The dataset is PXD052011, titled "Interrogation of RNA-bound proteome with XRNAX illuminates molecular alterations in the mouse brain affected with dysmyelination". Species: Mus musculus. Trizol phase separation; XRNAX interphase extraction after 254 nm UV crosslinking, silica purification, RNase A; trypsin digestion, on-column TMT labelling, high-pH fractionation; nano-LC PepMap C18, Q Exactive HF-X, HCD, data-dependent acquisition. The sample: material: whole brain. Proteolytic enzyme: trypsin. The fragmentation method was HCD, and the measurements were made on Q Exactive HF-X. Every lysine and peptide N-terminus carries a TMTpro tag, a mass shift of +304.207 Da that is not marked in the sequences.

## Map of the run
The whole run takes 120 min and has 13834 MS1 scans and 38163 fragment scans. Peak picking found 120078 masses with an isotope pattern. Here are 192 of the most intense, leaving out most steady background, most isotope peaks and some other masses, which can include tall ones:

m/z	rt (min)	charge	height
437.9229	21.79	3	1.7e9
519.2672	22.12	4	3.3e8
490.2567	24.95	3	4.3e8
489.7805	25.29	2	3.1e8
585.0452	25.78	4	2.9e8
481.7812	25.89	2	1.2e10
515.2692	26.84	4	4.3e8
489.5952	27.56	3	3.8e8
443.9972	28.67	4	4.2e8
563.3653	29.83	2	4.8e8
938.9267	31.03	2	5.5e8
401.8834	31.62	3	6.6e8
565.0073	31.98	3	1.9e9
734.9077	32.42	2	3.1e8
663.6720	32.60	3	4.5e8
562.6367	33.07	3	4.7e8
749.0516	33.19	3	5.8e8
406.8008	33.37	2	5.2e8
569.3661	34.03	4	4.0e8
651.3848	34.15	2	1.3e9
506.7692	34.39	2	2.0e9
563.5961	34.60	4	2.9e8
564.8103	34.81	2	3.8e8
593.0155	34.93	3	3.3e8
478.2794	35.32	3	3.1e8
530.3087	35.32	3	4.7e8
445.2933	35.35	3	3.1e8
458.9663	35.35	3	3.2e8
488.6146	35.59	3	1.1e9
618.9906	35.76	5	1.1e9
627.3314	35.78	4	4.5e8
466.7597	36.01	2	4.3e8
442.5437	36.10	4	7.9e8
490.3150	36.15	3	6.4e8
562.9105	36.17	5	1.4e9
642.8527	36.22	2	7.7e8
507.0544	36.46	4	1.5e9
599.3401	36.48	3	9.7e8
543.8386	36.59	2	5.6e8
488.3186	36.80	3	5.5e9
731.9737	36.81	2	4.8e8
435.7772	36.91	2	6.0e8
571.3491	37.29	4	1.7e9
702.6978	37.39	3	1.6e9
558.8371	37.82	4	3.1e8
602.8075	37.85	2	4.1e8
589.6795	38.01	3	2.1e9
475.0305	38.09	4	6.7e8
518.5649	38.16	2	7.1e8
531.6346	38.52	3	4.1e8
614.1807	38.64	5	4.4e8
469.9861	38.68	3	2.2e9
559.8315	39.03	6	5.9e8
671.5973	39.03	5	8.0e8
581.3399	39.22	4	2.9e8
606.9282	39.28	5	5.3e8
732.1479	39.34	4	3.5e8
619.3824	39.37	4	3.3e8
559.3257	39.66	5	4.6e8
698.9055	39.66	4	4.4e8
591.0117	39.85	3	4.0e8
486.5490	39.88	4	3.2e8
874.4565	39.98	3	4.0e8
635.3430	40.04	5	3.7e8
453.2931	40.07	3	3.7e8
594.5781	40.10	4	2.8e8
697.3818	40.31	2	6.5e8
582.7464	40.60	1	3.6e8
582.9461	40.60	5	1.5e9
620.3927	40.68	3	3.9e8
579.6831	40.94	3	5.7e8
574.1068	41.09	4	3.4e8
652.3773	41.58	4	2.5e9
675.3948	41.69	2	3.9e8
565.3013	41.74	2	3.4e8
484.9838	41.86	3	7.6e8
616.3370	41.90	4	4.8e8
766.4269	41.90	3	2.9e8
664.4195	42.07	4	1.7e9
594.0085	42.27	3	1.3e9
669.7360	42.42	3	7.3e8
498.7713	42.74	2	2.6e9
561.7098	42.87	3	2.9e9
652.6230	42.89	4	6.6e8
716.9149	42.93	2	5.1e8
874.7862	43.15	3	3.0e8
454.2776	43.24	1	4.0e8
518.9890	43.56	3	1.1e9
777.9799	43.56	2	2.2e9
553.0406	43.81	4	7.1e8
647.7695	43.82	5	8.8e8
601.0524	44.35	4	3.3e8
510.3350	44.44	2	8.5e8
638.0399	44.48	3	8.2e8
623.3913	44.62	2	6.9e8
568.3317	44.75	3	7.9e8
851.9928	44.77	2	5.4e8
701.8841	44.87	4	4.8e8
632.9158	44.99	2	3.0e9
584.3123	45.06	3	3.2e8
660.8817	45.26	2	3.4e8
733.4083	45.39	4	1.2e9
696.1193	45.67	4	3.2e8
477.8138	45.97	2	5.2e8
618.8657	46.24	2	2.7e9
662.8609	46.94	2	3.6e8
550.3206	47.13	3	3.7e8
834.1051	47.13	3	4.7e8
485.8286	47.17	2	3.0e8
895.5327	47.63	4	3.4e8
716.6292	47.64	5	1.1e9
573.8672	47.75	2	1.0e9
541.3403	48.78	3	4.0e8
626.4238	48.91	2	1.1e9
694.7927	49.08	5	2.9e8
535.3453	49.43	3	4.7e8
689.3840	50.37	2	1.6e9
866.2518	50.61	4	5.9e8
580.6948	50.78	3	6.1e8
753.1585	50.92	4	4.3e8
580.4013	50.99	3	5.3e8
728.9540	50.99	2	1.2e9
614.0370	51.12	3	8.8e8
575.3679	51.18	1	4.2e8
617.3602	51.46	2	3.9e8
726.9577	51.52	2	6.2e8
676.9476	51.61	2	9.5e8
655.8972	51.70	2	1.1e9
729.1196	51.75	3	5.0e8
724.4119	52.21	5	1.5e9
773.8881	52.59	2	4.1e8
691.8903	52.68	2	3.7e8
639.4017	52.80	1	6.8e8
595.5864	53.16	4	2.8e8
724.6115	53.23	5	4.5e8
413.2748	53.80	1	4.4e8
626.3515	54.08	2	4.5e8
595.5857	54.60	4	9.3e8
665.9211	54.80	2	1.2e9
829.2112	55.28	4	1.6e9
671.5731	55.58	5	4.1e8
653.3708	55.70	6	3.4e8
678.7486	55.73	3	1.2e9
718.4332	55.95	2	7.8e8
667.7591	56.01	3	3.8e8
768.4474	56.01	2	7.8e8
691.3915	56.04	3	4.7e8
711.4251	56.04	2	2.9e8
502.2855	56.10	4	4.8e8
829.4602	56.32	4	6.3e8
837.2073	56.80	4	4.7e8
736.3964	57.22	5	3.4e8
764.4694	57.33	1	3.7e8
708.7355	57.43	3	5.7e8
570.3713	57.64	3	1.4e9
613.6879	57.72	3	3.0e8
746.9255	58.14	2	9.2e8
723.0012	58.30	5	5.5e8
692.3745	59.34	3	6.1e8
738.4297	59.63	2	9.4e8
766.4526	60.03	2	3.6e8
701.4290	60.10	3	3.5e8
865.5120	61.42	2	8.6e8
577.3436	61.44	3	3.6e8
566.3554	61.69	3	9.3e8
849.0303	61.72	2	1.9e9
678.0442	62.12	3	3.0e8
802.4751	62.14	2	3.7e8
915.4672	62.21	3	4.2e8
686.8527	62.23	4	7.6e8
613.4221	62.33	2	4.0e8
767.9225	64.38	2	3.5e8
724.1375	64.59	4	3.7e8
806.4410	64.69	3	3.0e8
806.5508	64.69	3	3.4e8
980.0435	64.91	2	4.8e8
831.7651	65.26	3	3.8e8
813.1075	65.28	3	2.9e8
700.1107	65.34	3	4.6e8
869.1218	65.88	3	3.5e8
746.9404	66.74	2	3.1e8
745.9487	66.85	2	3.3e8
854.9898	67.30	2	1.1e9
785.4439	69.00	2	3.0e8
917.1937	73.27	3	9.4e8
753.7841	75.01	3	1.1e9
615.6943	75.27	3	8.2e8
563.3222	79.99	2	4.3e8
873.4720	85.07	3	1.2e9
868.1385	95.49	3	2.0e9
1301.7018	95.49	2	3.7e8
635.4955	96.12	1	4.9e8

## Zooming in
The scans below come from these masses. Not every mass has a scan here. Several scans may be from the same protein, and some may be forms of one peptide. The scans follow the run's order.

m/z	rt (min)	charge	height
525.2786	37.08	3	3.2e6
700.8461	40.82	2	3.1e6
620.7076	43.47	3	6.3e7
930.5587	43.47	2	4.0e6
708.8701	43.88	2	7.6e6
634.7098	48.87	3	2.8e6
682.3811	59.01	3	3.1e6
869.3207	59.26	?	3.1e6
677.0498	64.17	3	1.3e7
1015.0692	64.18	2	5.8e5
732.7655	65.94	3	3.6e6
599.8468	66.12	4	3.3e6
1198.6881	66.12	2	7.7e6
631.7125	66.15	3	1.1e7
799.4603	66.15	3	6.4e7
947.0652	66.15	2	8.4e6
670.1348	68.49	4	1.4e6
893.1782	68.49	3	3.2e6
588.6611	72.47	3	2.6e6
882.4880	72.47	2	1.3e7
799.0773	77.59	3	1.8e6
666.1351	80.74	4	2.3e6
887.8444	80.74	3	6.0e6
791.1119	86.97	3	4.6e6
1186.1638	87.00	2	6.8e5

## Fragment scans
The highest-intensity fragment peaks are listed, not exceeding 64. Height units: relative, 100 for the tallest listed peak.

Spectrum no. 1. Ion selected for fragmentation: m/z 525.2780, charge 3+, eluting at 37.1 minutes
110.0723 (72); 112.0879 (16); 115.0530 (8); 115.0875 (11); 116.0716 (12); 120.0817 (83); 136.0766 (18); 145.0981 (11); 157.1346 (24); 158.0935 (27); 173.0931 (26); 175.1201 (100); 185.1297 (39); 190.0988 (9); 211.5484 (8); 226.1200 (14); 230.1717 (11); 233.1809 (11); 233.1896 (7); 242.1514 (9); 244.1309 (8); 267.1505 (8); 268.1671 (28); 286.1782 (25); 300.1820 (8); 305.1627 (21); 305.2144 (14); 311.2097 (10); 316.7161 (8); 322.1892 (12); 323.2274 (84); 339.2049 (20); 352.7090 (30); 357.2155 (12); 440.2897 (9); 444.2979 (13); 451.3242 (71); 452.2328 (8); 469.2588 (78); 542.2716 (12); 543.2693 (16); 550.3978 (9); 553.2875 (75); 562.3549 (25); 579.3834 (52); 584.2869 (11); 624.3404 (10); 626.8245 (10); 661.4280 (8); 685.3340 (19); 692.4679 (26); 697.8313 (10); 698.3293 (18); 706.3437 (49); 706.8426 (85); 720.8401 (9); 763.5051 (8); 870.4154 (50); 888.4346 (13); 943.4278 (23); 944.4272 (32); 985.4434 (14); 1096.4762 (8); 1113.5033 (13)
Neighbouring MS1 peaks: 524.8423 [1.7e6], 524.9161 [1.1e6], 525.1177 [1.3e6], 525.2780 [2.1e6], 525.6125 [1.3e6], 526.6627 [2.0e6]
Identified fragments:
ion	m/z
y1+ +R	175.1201
y2+ +F	322.1892
y3+ +F	469.2588
y4+ +D	584.2869
y5+ +T	685.3340
y7+ +GQ	870.4154
y8+ +N[Deamidated]	985.4434
y9+ +Q	1113.5033
b3++ +RQN[Deamidated]	352.7090
b7++	553.2875
b8++ +F	626.8245
y1-NH3+	158.0935
y2-NH3+	305.1627
y3-NH3+	452.2328
y9-NH3+	1096.4762
imm R-NH3	112.0879
imm F	120.0817
intact tag	305.2144
Proposed peptides:
1. RQN[Deamidated]GQTDFFR (prob. 99%)

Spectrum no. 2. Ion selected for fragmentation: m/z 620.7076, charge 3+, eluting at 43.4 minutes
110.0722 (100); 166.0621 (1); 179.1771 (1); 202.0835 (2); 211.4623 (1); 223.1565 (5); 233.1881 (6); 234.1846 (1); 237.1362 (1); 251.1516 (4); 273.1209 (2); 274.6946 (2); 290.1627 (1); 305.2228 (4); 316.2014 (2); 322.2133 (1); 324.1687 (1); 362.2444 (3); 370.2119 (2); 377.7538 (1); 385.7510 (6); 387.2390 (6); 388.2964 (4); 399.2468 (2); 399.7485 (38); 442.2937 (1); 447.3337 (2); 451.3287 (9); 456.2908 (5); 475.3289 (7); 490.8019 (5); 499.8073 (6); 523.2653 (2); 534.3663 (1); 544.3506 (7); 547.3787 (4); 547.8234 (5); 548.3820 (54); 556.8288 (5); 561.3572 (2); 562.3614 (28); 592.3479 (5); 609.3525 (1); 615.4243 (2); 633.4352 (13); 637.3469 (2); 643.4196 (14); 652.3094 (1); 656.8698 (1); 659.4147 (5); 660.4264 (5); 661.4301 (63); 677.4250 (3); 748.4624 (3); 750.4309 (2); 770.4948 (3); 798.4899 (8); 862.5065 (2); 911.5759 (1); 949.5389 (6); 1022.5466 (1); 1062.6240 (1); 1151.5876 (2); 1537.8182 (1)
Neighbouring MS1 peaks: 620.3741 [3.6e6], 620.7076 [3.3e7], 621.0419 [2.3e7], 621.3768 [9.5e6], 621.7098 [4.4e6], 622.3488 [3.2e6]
Identified fragments:
ion	m/z
y1+ +K	451.3287
y2+ +P	548.3820
y2++	274.6946
y3+ +E	677.4250
y4+ +A	748.4624
y5+ +N	862.5065
y6+ +S	949.5389
y7+ +I	1062.6240
b1+ +G	362.2444
b2+ +I	475.3289
b3+ +S	562.3614
b4+ +V	661.4301
b5+ +H	798.4899
b5++	399.7485
b6+ +I	911.5759
b6++	456.2908
b7++ +S	499.8073
b8++ +N	556.8288
b9++ +A	592.3479
b10++ +E	656.8698
y3-H2O+	659.4147
b3-H2O+	544.3506
b4-H2O+	643.4196
b7-H2O++	490.8019
b8-H2O++	547.8234
a2+	447.3337
a3+	534.3663
a4+	633.4352
a5+	770.4948
int SN	202.0835
int HI-CO	223.1565
int VH	237.1362
int HI	251.1516
int SNA	273.1209
int SVH	324.1687
imm H	110.0722
Proposed peptides:
1. GISVHISNAEPK (prob. 99%)

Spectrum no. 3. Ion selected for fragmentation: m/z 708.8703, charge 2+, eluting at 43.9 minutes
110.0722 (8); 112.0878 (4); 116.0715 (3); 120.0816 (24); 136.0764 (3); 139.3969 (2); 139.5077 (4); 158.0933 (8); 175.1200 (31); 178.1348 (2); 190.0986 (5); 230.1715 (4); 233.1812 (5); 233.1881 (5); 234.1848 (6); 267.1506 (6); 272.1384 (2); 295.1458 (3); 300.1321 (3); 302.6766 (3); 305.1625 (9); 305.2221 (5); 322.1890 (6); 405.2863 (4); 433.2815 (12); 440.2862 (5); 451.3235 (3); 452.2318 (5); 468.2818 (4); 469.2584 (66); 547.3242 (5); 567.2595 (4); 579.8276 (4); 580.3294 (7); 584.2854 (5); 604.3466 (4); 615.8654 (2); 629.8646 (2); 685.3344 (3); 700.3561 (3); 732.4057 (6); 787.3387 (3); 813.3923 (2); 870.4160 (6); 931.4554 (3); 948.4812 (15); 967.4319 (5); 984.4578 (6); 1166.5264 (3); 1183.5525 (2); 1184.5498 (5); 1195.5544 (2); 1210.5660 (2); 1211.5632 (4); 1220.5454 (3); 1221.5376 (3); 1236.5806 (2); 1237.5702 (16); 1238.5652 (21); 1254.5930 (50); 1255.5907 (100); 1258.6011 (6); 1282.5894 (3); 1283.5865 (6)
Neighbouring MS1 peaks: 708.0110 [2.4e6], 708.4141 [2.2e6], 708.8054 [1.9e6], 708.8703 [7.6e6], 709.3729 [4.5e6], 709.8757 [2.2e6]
Against scan 1, the neutral mass is about 157.09 Da lighter. Shared peaks include that scan's y1+, y2+, y3+, y4+, y5+ and y7+.
Identified fragments:
ion	m/z
y1+ +R	175.1200
y2+ +F	322.1890
y3+ +F	469.2584
y4+ +D	584.2854
y5+ +T	685.3344
y6+ +Q	813.3923
y7+ +G	870.4160
y8+ +N	984.4578
b2+ +QN	547.3242
b3+ +G	604.3466
b4+ +Q	732.4057
b6+ +TD	948.4812
y1-NH3+	158.0933
y2-NH3+	305.1625
y3-NH3+	452.2318
y4-NH3+	567.2595
y8-NH3+	967.4319
b6-NH3+	931.4554
precursor-NH3++	700.3561
int FF-CO	267.1506
int FF	295.1458
int NGQ	300.1321
imm R-NH3	112.0878
imm F	120.0816
Proposed peptides:
1. QNGQTDFFR (prob. 99%)

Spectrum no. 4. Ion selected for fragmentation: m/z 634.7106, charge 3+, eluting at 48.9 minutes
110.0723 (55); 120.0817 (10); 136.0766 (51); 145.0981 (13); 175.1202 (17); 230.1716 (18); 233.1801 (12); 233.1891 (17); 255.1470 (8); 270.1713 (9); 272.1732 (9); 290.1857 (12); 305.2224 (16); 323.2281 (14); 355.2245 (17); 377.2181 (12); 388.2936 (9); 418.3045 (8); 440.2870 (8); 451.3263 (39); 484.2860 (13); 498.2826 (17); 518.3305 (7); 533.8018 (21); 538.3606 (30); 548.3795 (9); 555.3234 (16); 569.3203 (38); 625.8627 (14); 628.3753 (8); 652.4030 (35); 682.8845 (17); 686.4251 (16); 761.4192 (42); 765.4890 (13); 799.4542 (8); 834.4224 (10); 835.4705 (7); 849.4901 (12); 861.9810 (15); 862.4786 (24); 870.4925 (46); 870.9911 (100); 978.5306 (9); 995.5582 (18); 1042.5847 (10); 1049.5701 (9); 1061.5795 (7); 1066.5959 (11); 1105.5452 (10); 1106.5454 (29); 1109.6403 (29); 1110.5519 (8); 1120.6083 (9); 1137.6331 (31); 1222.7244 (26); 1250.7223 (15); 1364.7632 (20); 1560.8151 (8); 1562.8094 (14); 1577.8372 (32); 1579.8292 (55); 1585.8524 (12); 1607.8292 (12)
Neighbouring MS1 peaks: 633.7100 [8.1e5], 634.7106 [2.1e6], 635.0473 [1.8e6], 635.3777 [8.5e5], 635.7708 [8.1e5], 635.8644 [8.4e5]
Identified fragments:
ion	m/z
y1+ +K	451.3263
y2+ +S	538.3606
y3+ +N	652.4030
y4+ +L	765.4890
b1+ +L	418.3045
b5+	995.5582
b5++	498.2826
b6+ +A	1066.5959
b6++	533.8018
b7+ +A	1137.6331
b7++	569.3203
b8+ +L	1250.7223
b8++	625.8627
b9+ +N	1364.7632
b9++	682.8845
b3-NH3+	686.4251
b4-NH3+	849.4901
b5-NH3+	978.5306
b6-NH3+	1049.5701
b7-NH3+	1120.6083
a7+	1109.6403
a8+	1222.7244
imm Y	136.0766
Proposed peptides:
1. LREYEAALNSK (prob. 99%)

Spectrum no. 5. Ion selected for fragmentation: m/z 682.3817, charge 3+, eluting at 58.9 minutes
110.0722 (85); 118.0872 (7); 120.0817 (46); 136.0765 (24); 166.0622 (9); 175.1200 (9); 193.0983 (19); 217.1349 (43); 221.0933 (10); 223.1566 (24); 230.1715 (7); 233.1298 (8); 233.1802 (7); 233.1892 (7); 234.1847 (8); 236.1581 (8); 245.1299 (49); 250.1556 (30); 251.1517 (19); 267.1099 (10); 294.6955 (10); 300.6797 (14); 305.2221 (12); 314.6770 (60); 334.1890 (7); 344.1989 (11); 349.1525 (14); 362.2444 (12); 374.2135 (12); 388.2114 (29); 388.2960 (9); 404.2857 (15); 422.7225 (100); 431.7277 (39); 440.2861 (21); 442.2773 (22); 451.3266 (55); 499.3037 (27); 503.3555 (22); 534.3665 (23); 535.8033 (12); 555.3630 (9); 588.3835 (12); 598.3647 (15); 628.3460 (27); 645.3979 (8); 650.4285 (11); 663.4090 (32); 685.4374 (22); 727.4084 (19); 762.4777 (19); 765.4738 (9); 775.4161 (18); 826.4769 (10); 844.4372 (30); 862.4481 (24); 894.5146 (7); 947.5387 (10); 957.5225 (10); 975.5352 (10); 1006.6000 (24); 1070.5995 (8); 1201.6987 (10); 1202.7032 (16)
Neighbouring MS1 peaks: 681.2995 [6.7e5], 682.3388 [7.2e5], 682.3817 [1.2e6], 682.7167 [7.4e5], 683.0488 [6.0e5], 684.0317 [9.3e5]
Identified fragments:
ion	m/z
y1+ +K	451.3266
y2+ +M[Oxidation]	598.3647
y3+ +E	727.4084
y4+ +V	826.4769
y6+ +PF	1070.5995
y6++	535.8033
b1+ +G	362.2444
b2+ +H	499.3037
b2++	250.1556
b3+ +E	628.3460
b3++	314.6770
b4+ +F	775.4161
b4++	388.2114
b5+ +S	862.4481
b5++	431.7277
b6+ +I	975.5352
y2-CH4SO+	534.3665
y3-CH4SO+	663.4090
y4-CH4SO+	762.4777
y6-CH4SO+	1006.6000
b5-H2O+	844.4372
b5-H2O++	422.7225
b6-H2O+	957.5225
a6+	947.5387
int PF-CO	217.1349
int PF	245.1299
int HE	267.1099
int PFV	344.1989
imm H	110.0722
imm F	120.0817
Proposed peptides:
1. GHEFSIPFVEM[Oxidation]K (prob. 99%)

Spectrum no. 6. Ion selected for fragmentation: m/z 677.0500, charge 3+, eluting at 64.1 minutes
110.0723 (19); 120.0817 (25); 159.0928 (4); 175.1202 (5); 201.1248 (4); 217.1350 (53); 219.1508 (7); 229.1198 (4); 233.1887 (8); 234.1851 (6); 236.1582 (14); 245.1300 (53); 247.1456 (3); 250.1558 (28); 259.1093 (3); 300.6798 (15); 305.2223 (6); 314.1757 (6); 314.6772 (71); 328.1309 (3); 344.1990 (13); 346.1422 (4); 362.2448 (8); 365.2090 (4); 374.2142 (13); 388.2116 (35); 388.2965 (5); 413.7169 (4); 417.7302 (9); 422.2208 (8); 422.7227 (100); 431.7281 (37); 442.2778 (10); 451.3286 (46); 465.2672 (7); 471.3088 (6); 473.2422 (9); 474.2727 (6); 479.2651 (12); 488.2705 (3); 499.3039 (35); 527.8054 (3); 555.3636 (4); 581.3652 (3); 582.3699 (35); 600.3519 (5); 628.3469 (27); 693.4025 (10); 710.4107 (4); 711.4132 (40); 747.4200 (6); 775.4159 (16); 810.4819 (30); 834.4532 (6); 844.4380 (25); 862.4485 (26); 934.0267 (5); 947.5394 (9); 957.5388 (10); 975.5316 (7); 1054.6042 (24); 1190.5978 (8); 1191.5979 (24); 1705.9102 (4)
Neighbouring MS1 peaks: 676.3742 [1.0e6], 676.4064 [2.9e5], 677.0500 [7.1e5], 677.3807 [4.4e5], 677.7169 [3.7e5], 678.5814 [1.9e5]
Against scan 5, the neutral mass is about 16.00 Da lighter. Shared peaks include that scan's b3+, b3++, b4+, b4++, b5+, b5++, b6+ and y1+. Shifted by that mass, divided by the ion's charge: scan 5's y2+ to 582.3699, y3+ to 711.4132, y4+ to 810.4819, y6+ to 1054.6042, y6++ to 527.8054.
Identified fragments:
ion	m/z
y1+ +K	451.3286
y2+ +M	582.3699
y3+ +E	711.4132
y4+ +V	810.4819
y5+ +F	957.5388
y6+ +P	1054.6042
y6++	527.8054
y11++	834.4532
b1+ +G	362.2448
b2+ +H	499.3039
b2++	250.1558
b3+ +E	628.3469
b3++	314.6772
b4+ +F	775.4159
b4++	388.2116
b5+ +S	862.4485
b5++	431.7281
b6+ +I	975.5316
b6++	488.2705
y3-H2O+	693.4025
b5-H2O+	844.4380
b5-H2O++	422.7227
b6-H2O++	479.2651
a2+	471.3088
a3+	600.3519
a4+	747.4200
a6+	947.5394
int SI	201.1248
int PF-CO	217.1350
int FV-CO	219.1508
int VE	229.1198
int PF	245.1300
int FV	247.1456
int PFV	344.1990
int PFVE	473.2422
imm H	110.0723
imm F	120.0817
Proposed peptides:
1. GHEFSIPFVEMK (prob. 99%)

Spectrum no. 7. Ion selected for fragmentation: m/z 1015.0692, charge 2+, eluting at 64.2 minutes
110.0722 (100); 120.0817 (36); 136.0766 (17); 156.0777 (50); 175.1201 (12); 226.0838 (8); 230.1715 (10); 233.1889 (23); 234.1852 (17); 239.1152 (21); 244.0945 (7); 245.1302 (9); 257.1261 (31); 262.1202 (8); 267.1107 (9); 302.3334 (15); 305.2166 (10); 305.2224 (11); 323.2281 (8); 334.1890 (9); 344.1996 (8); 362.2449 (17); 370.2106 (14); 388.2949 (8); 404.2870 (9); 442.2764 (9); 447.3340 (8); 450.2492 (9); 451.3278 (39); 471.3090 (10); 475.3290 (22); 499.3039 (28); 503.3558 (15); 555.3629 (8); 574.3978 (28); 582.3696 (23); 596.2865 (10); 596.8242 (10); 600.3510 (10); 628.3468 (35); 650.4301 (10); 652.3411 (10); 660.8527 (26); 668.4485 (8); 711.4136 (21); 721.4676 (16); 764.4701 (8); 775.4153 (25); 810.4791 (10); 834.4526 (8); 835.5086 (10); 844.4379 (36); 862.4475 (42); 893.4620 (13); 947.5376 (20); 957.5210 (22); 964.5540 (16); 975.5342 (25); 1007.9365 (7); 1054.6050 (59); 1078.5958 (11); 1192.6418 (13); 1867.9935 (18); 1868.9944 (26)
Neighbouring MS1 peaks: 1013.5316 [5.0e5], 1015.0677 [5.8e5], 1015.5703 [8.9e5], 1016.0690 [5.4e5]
Same neutral mass as scan 6, at another charge and at about the same time. Shared peaks include that scan's b5+, b6+, y1+, y2+, y3+, y4+, y6+ and y11++.
Identified fragments:
ion	m/z
y1+ +K	451.3278
y2+ +M	582.3696
y3+ +E	711.4136
y4+ +V	810.4791
y6+ +PF	1054.6050
y11++	834.4526
b1+ +G	362.2449
b2+ +H	499.3039
b3+ +E	628.3468
b4+ +F	775.4153
b5+ +S	862.4475
b6+ +I	975.5342
b5-H2O+	844.4379
b6-H2O+	957.5210
a2+	471.3090
a3+	600.3510
a6+	947.5376
int HE-CO	239.1152
int PF	245.1302
int HE	267.1107
int PFV	344.1996
imm H	110.0722
imm F	120.0817
intact tag	305.2166
Proposed peptides:
1. GHEFSIPFVEMK (prob. 99%)

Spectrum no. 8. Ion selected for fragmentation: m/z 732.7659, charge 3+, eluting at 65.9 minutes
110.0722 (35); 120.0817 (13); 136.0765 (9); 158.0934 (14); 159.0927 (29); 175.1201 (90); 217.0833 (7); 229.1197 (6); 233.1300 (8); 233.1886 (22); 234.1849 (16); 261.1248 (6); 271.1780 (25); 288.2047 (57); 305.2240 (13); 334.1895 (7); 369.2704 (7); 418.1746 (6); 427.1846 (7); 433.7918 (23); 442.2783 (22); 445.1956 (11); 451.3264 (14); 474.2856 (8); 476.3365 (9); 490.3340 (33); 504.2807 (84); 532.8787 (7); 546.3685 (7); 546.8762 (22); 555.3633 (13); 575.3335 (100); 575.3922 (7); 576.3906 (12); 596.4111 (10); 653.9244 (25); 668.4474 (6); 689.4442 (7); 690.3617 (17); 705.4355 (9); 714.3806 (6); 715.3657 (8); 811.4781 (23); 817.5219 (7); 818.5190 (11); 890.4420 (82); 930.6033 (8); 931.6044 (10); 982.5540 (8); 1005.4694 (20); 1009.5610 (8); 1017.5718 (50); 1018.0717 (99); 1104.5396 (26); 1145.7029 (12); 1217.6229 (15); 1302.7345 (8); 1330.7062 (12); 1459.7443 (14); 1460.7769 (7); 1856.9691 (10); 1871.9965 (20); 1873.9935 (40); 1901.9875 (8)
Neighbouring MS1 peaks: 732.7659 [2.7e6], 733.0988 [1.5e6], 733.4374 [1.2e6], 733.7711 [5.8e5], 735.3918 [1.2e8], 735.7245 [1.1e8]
Identified fragments:
ion	m/z
y1+ +R	175.1201
y2+ +I	288.2047
y3+ +W	474.2856
y4+ +T	575.3335
y5+ +D	690.3617
y7+ +AE	890.4420
y8+ +D	1005.4694
y9+ +V	1104.5396
y10+ +I	1217.6229
y11+ +L	1330.7062
y12+ +E	1459.7443
b2++ +KE	433.7918
b3++ +L	490.3340
b4++ +I	546.8762
b5++ +V	596.4111
b6++ +D	653.9244
b7++ +A	689.4442
b9++ +ED	811.4781
y1-NH3+	158.0934
y2-NH3+	271.1780
int DT	217.0833
imm W	159.0927
Proposed peptides:
1. KELIVDAEDTWIR (prob. 99%)

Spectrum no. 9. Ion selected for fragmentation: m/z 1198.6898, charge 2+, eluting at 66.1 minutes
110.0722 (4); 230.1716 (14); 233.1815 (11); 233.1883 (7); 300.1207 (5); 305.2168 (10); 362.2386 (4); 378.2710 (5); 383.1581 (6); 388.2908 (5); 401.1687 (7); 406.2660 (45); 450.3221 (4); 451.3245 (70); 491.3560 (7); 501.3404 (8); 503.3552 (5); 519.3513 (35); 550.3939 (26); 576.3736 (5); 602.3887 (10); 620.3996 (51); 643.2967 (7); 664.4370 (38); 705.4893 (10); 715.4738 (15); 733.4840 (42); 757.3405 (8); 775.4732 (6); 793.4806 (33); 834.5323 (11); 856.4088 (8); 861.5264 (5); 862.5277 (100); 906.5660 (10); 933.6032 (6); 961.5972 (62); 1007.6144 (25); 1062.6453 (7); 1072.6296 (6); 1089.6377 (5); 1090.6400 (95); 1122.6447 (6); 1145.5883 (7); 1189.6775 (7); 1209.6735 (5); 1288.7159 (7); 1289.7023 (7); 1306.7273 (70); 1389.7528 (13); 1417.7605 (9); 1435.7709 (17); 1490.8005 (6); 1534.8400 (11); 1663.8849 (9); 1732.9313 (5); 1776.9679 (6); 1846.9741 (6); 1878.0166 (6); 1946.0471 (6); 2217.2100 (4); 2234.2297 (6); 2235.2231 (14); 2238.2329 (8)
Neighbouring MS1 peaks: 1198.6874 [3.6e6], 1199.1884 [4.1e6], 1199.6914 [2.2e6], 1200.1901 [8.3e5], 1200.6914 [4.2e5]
Identified fragments:
ion	m/z
y1+ +K	451.3245
y2+ +V	550.3939
y3+ +N	664.4370
y4+ +E	793.4806
y5+ +I	906.5660
y6+ +T	1007.6144
y7+ +D	1122.6447
y8+ +S	1209.6735
y9+ +P	1306.7273
y10+ +E	1435.7709
y11+ +V	1534.8400
y12+ +E	1663.8849
y13+ +L	1776.9679
y14+ +T	1878.0166
b1+ +T	406.2660
b2+ +I	519.3513
b3+ +T	620.3996
b4+ +L	733.4840
b5+ +E	862.5277
b6+ +V	961.5972
b7+ +E	1090.6400
b10+ +PSD	1389.7528
b11+ +T	1490.8005
b13+ +IE	1732.9313
b14+ +N	1846.9741
b15+ +V	1946.0471
y4-H2O+	775.4732
y9-H2O+	1288.7159
y9-NH3+	1289.7023
y10-H2O+	1417.7605
b2-H2O+	501.3404
b3-H2O+	602.3887
b4-H2O+	715.4738
b7-H2O+	1072.6296
a1+	378.2710
a2+	491.3560
a4+	705.4893
a5+	834.5323
a6+	933.6032
a7+	1062.6453
precursor-H2O++	1189.6775
int PSD	300.1207
int PSDT	401.1687
int PSDTIE	643.2967
intact tag	305.2168
Proposed peptides:
1. TITLEVEPSDTIENVK (prob. 99%)

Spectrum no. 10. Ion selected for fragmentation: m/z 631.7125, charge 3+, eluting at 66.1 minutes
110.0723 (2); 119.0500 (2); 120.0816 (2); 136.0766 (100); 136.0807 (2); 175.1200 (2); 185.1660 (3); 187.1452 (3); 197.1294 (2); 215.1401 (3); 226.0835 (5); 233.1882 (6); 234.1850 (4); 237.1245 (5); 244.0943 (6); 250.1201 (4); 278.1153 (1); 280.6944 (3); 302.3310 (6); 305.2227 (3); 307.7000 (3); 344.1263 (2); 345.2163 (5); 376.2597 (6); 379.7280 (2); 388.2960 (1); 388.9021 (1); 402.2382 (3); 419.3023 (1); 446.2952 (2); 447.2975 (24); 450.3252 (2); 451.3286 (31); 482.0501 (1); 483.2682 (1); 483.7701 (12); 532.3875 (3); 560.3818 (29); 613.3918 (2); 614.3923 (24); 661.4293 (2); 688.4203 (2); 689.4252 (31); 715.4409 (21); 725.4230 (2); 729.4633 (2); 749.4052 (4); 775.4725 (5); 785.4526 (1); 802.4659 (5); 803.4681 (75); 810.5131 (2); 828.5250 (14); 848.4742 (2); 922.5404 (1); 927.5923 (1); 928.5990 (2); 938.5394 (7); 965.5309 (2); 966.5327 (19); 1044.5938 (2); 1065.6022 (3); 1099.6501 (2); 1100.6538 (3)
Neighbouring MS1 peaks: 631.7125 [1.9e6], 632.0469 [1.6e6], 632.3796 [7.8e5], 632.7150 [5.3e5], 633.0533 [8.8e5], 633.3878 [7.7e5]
Identified fragments:
ion	m/z
y1+ +K	451.3286
y2+ +Y	614.3923
y2++	307.7000
y3+ +T	715.4409
y4+ +L	828.5250
y5+ +V	927.5923
b1+ +A	376.2597
b2+ +A	447.2975
b3+ +I	560.3818
b4+ +E	689.4252
b5+ +N	803.4681
b6+ +Y	966.5327
b7+ +V	1065.6022
y4-H2O+	810.5131
b5-H2O+	785.4526
a2+	419.3023
a3+	532.3875
a4+	661.4293
a5+	775.4725
a6+	938.5394
int LT-CO	187.1452
int LT-H2O	197.1294
int LT	215.1401
int EN-H2O	226.0835
int EN	244.0943
int NY-CO	250.1201
int NY	278.1153
imm Y	136.0766
y5+ 13C	928.5990
Proposed peptides:
1. AAIENYVLTYK (prob. 99%)

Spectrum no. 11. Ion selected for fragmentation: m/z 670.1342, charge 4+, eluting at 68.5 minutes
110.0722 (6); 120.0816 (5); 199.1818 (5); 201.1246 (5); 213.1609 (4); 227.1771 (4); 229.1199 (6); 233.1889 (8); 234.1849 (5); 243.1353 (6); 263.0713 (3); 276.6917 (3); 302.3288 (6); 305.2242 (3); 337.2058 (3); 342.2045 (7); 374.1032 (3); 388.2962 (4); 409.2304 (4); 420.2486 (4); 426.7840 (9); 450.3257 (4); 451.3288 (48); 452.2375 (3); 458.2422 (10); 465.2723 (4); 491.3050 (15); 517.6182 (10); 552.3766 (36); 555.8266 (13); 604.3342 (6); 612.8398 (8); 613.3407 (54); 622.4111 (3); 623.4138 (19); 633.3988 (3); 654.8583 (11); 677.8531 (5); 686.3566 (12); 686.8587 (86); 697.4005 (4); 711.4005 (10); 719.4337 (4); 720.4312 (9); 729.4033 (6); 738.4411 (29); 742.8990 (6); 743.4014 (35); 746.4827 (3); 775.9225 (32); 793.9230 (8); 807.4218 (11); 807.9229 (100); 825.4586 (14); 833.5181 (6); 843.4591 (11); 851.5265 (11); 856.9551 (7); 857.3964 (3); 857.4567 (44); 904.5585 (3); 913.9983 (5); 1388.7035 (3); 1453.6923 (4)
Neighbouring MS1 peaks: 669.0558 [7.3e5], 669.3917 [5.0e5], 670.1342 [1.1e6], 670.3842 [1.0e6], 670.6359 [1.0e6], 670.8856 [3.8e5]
Identified fragments:
ion	m/z
y1+ +K	451.3288
y2+ +T	552.3766
y2++	276.6917
y3+ +A	623.4138
y4+ +D	738.4411
y5+ +L	851.5265
b1+ +D	420.2486
b2++ +K	426.7840
b3++ +E	491.3050
b4++ +E	555.8266
b5++ +D	613.3407
b6++ +M[Oxidation]	686.8587
b7++ +L	743.4014
b8++ +E	807.9229
b9++ +V	857.4567
b10++ +L	913.9983
y4-H2O+	720.4312
y5-H2O+	833.5181
y11-NH3++	775.9225
b5-H2O++	604.3342
b6-H2O++	677.8531
int LL-CO	199.1818
int EV-CO	201.1246
int VL	213.1609
int LL	227.1771
int EV	229.1199
int LE	243.1353
int DM[Oxidation]	263.0713
int LEV	342.2045
Proposed peptides:
1. DKEEDM[Oxidation]LEVLLDATK (prob. 99%)

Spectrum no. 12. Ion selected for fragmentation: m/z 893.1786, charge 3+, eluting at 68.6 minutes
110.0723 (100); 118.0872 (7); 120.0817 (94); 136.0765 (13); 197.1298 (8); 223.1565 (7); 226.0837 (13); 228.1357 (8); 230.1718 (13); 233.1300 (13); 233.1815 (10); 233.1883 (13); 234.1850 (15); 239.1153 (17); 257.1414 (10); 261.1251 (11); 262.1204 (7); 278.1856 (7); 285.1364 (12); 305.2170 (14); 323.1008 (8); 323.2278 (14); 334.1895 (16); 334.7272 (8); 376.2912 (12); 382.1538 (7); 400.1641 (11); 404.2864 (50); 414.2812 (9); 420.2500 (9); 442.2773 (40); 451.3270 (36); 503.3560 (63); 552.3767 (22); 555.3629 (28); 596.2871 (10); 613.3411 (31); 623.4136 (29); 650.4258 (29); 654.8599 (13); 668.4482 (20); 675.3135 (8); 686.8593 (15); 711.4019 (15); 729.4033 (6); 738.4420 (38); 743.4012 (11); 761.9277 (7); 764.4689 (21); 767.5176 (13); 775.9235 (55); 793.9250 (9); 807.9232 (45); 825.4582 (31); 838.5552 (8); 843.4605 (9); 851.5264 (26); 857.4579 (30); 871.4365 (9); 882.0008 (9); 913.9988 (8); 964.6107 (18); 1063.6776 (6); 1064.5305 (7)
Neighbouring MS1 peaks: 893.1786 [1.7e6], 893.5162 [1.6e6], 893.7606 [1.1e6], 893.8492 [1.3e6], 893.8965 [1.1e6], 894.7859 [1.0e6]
Same neutral mass as scan 11, at another charge and at about the same time. The peaks in common include scan 11's b8++, b9++, b10++, y1+, y2+, y3+, y4+ and y5+.
Identified fragments:
ion	m/z
y1+ +K	451.3270
y2+ +T	552.3767
y3+ +A	623.4136
y4+ +D	738.4420
y5+ +L	851.5264
y6+ +L	964.6107
y7+ +V	1063.6776
b1+ +D	420.2500
b5++	613.3411
b6++ +M[Oxidation]	686.8593
b7++ +L	743.4012
b8++ +E	807.9232
b9++ +V	857.4579
b10++ +L	913.9988
y11-NH3++	775.9235
intact tag	305.2170
Proposed peptides:
1. DKEEDM[Oxidation]LEVLLDATK (prob. 99%)

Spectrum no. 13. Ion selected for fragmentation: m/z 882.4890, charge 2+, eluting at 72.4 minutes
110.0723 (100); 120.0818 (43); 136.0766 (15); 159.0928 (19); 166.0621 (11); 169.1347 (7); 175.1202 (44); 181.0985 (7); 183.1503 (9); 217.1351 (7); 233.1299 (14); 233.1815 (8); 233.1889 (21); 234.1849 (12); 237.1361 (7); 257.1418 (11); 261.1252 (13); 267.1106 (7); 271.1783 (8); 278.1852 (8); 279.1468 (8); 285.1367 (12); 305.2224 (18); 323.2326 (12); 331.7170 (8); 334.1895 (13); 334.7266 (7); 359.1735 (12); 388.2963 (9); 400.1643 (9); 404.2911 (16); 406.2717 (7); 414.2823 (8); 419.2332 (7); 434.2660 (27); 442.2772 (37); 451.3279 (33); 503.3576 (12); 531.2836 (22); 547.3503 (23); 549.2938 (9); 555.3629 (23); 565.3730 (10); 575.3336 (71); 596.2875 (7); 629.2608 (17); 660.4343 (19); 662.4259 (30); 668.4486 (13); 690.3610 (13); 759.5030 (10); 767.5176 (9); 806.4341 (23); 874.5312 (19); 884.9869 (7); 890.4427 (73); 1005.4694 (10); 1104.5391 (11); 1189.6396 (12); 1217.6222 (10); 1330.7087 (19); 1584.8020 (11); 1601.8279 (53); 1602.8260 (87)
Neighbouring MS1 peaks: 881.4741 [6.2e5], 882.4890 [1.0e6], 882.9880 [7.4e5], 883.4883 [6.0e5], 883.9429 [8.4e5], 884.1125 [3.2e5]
Compared with scan 8, this peptide measures about 432.31 Da lighter. Shared peaks include scan 8's y1+, y4+, y5+, y7+, y8+, y9+, y10+ and y11+.
Identified fragments:
ion	m/z
y1+ +R	175.1202
y4+ +TWI	575.3336
y5+ +D	690.3610
y7+ +AE	890.4427
y8+ +D	1005.4694
y9+ +V	1104.5391
y10+ +I	1217.6222
y11+ +L	1330.7087
b2+ +EL	547.3503
b3+ +I	660.4343
b4+ +V	759.5030
b5+ +D	874.5312
b8+ +AED	1189.6396
y2-NH3+	271.1783
imm W	159.0928
Proposed peptides:
1. ELIVDAEDTWIR (prob. 99%)

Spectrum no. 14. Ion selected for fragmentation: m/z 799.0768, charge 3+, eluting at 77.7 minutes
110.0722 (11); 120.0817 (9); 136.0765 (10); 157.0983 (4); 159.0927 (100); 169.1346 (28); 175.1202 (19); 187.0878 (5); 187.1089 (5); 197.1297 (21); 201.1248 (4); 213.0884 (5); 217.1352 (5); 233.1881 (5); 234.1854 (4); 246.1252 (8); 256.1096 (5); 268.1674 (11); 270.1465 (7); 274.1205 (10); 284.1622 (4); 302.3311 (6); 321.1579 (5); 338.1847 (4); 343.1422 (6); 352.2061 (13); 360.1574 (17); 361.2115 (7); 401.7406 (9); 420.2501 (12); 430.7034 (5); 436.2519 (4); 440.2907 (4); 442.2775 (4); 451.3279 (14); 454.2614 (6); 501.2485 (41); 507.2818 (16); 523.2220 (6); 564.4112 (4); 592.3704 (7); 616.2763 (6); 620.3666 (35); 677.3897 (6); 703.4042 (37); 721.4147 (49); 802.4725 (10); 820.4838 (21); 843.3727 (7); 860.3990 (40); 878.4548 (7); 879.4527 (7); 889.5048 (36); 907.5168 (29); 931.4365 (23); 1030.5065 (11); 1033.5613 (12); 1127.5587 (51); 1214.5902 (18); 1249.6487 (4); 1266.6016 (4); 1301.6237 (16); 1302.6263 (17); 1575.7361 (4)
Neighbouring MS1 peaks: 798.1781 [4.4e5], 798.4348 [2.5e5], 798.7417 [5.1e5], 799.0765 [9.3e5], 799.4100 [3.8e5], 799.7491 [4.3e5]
Identified fragments:
ion	m/z
y1+ +R	175.1202
y2+ +Y	338.1847
y3+ +Y	501.2485
y4+ +D	616.2763
y6+ +PF	860.3990
y6++	430.7034
y7+ +A	931.4365
y8+ +V	1030.5065
y9+ +P	1127.5587
y10+ +S	1214.5902
y11+ +S	1301.6237
b2+ +DS	507.2818
b3+ +L	620.3666
b4+ +T	721.4147
b5+ +V	820.4838
b6+ +S	907.5168
y2-NH3+	321.1579
y6-NH3+	843.3727
b4-H2O+	703.4042
b5-H2O+	802.4725
b6-H2O+	889.5048
b9-H2O+	1249.6487
a3+	592.3704
int PV-CO	169.1346
int VS	187.1089
int PV	197.1297
int SL	201.1248
int SW-CO	246.1252
int SW-H2O	256.1096
int PVA	268.1674
int SW	274.1205
int SPV	284.1622
int PFD	360.1574
int PFDY	523.2220
imm F	120.0817
imm Y	136.0765
imm W	159.0927
y11+ 13C	1302.6263
Proposed peptides:
1. DSLTVSWSSPVAPFDYYR selected as M+1 (prob. 99%)

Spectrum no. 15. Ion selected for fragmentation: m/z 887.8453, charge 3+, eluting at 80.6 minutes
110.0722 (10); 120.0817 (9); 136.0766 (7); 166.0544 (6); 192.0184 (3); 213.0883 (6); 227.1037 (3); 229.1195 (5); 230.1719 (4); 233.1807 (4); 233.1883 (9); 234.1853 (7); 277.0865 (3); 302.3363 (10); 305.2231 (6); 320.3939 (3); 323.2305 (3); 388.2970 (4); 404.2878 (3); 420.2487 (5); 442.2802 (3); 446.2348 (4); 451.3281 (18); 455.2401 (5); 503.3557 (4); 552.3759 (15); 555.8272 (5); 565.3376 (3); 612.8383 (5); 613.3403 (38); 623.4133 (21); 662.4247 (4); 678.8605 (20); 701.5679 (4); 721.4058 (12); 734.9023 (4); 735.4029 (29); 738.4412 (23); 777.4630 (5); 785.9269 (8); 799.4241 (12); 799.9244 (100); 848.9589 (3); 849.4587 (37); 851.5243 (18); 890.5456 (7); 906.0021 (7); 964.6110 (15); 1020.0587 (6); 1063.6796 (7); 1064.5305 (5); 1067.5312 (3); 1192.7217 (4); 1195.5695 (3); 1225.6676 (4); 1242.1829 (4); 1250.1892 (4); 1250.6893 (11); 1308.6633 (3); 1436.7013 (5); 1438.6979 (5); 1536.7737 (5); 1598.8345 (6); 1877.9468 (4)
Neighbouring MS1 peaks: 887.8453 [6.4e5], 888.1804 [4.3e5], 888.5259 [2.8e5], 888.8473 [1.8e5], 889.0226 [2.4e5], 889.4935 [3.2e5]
Compared with scan 11, this peptide measures about 15.99 Da lighter. Recurring here: that scan's b1+, b4++, b5++, y1+, y2+, y3+, y4+ and y5+. Shifted by that mass, divided by the ion's charge: scan 11's b6++ to 678.8605, b7++ to 735.4029, b8++ to 799.9244, b9++ to 849.4587, b10++ to 906.0021.
Identified fragments:
ion	m/z
y1+ +K	451.3281
y2+ +T	552.3759
y3+ +A	623.4133
y4+ +D	738.4412
y5+ +L	851.5243
y6+ +L	964.6110
y7+ +V	1063.6796
y8+ +E	1192.7217
b1+ +D	420.2487
b4++ +KEE	555.8272
b5+ +D	1225.6676
b5++	613.3403
b6++ +M	678.8605
b7++ +L	735.4029
b8+ +E	1598.8345
b8++	799.9244
b9++ +V	849.4587
b10++ +L	906.0021
b12++ +LD	1020.0587
y4-NH3+	721.4058
int EV	229.1195
Proposed peptides:
1. DKEEDMLEVLLDATK (prob. 99%)

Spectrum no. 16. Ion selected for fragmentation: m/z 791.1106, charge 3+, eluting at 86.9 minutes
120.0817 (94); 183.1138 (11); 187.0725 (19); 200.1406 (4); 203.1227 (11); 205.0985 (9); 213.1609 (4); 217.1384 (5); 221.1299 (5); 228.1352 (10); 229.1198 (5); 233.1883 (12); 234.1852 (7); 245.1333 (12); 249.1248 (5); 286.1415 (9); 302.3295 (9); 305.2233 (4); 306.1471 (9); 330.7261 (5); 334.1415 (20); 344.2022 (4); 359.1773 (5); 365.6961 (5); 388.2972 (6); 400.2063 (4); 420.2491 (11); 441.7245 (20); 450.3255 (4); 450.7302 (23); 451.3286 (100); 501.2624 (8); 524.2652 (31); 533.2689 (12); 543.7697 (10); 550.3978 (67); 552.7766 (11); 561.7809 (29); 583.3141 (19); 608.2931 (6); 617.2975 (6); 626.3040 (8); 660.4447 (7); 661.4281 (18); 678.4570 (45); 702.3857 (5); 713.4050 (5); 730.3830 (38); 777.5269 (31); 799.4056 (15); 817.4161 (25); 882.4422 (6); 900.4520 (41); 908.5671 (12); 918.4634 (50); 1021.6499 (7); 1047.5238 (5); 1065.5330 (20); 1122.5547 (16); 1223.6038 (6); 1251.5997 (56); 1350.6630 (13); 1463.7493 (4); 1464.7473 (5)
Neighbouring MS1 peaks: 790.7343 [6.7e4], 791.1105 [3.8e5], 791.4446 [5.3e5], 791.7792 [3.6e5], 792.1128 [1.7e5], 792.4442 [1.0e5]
Identified fragments:
ion	m/z
y1+ +K	451.3286
y2+ +V	550.3978
y3+ +Q	678.4570
y4+ +V	777.5269
y5+ +M	908.5671
y6+ +L	1021.6499
b1+ +D	420.2491
b2+ +Y	583.3141
b3+ +F	730.3830
b4+ +S	817.4161
b5+ +T	918.4634
b6+ +F	1065.5330
b7+ +G	1122.5547
b8+ +E	1251.5997
b9+ +V	1350.6630
b10+ +L	1463.7493
y3-H2O+	660.4447
y3-NH3+	661.4281
b4-H2O+	799.4056
b5-H2O+	900.4520
b6-H2O+	1047.5238
a3+	702.3857
a8+	1223.6038
int GE	187.0725
int VQ-CO	200.1406
int FG	205.0985
int VL	213.1609
int LM-CO	217.1384
int TF-CO	221.1299
int VQ	228.1352
int EV	229.1198
int LM	245.1333
int TF	249.1248
int GEV	286.1415
int TFG	306.1471
int FGE	334.1415
int VLM	344.2022
int MVQ	359.1773
imm F	120.0817
b10+ 13C	1464.7473
Proposed peptides:
1. DYFSTFGEVLMVQVK (prob. 99%)

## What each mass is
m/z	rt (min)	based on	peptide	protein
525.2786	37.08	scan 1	RQN[Deamidated]GQTDFFR	Tnr
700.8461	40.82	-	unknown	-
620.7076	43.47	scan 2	GISVHISNAEPK	Tardbp
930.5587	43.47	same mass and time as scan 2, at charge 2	GISVHISNAEPK	Tardbp
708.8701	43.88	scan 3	QNGQTDFFR	Tnr
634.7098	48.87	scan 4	LREYEAALNSK	Lmnb1
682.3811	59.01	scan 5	GHEFSIPFVEM[Oxidation]K	Tnr
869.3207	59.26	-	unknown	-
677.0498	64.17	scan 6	GHEFSIPFVEMK	Tnr
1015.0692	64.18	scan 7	GHEFSIPFVEMK	Tnr
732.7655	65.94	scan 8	KELIVDAEDTWIR	Tnr
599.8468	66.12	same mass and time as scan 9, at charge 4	TITLEVEPSDTIENVK	Rps27a (or a close relative)
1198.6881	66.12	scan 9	TITLEVEPSDTIENVK	Rps27a (or a close relative)
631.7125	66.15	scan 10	AAIENYVLTYK	Tnr
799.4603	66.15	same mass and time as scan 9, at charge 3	TITLEVEPSDTIENVK	Rps27a (or a close relative)
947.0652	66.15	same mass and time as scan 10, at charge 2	AAIENYVLTYK	Tnr
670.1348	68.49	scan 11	DKEEDM[Oxidation]LEVLLDATK	Tnr
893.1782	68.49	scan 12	DKEEDM[Oxidation]LEVLLDATK	Tnr
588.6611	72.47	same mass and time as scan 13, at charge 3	ELIVDAEDTWIR	Tnr
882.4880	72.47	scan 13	ELIVDAEDTWIR	Tnr
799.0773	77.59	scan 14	DSLTVSWSSPVAPFDYYR selected as M+1	Tnr
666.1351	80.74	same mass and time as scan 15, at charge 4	DKEEDMLEVLLDATK	Tnr
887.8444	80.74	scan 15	DKEEDMLEVLLDATK	Tnr
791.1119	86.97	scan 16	DYFSTFGEVLMVQVK	Tardbp
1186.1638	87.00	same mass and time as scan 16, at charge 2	DYFSTFGEVLMVQVK	Tardbp

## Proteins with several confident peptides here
- Scans 1, 3, 5, 6, 7, 8, 10, 11, 12, 13, 14 and 15: 8 peptides of Tenascin-R (Tnr, Q8BYI9). These scans cover residues 812-826, 878-895, 1066-1076, 1083-1095, 1183-1192 and 1328-1339 of its 1358 residues.
- Scans 2 and 16: 2 peptides of TAR DNA-binding protein 43 (Tardbp, Q921F2). These scans cover residues 122-136 and 252-263 of its 414 residues.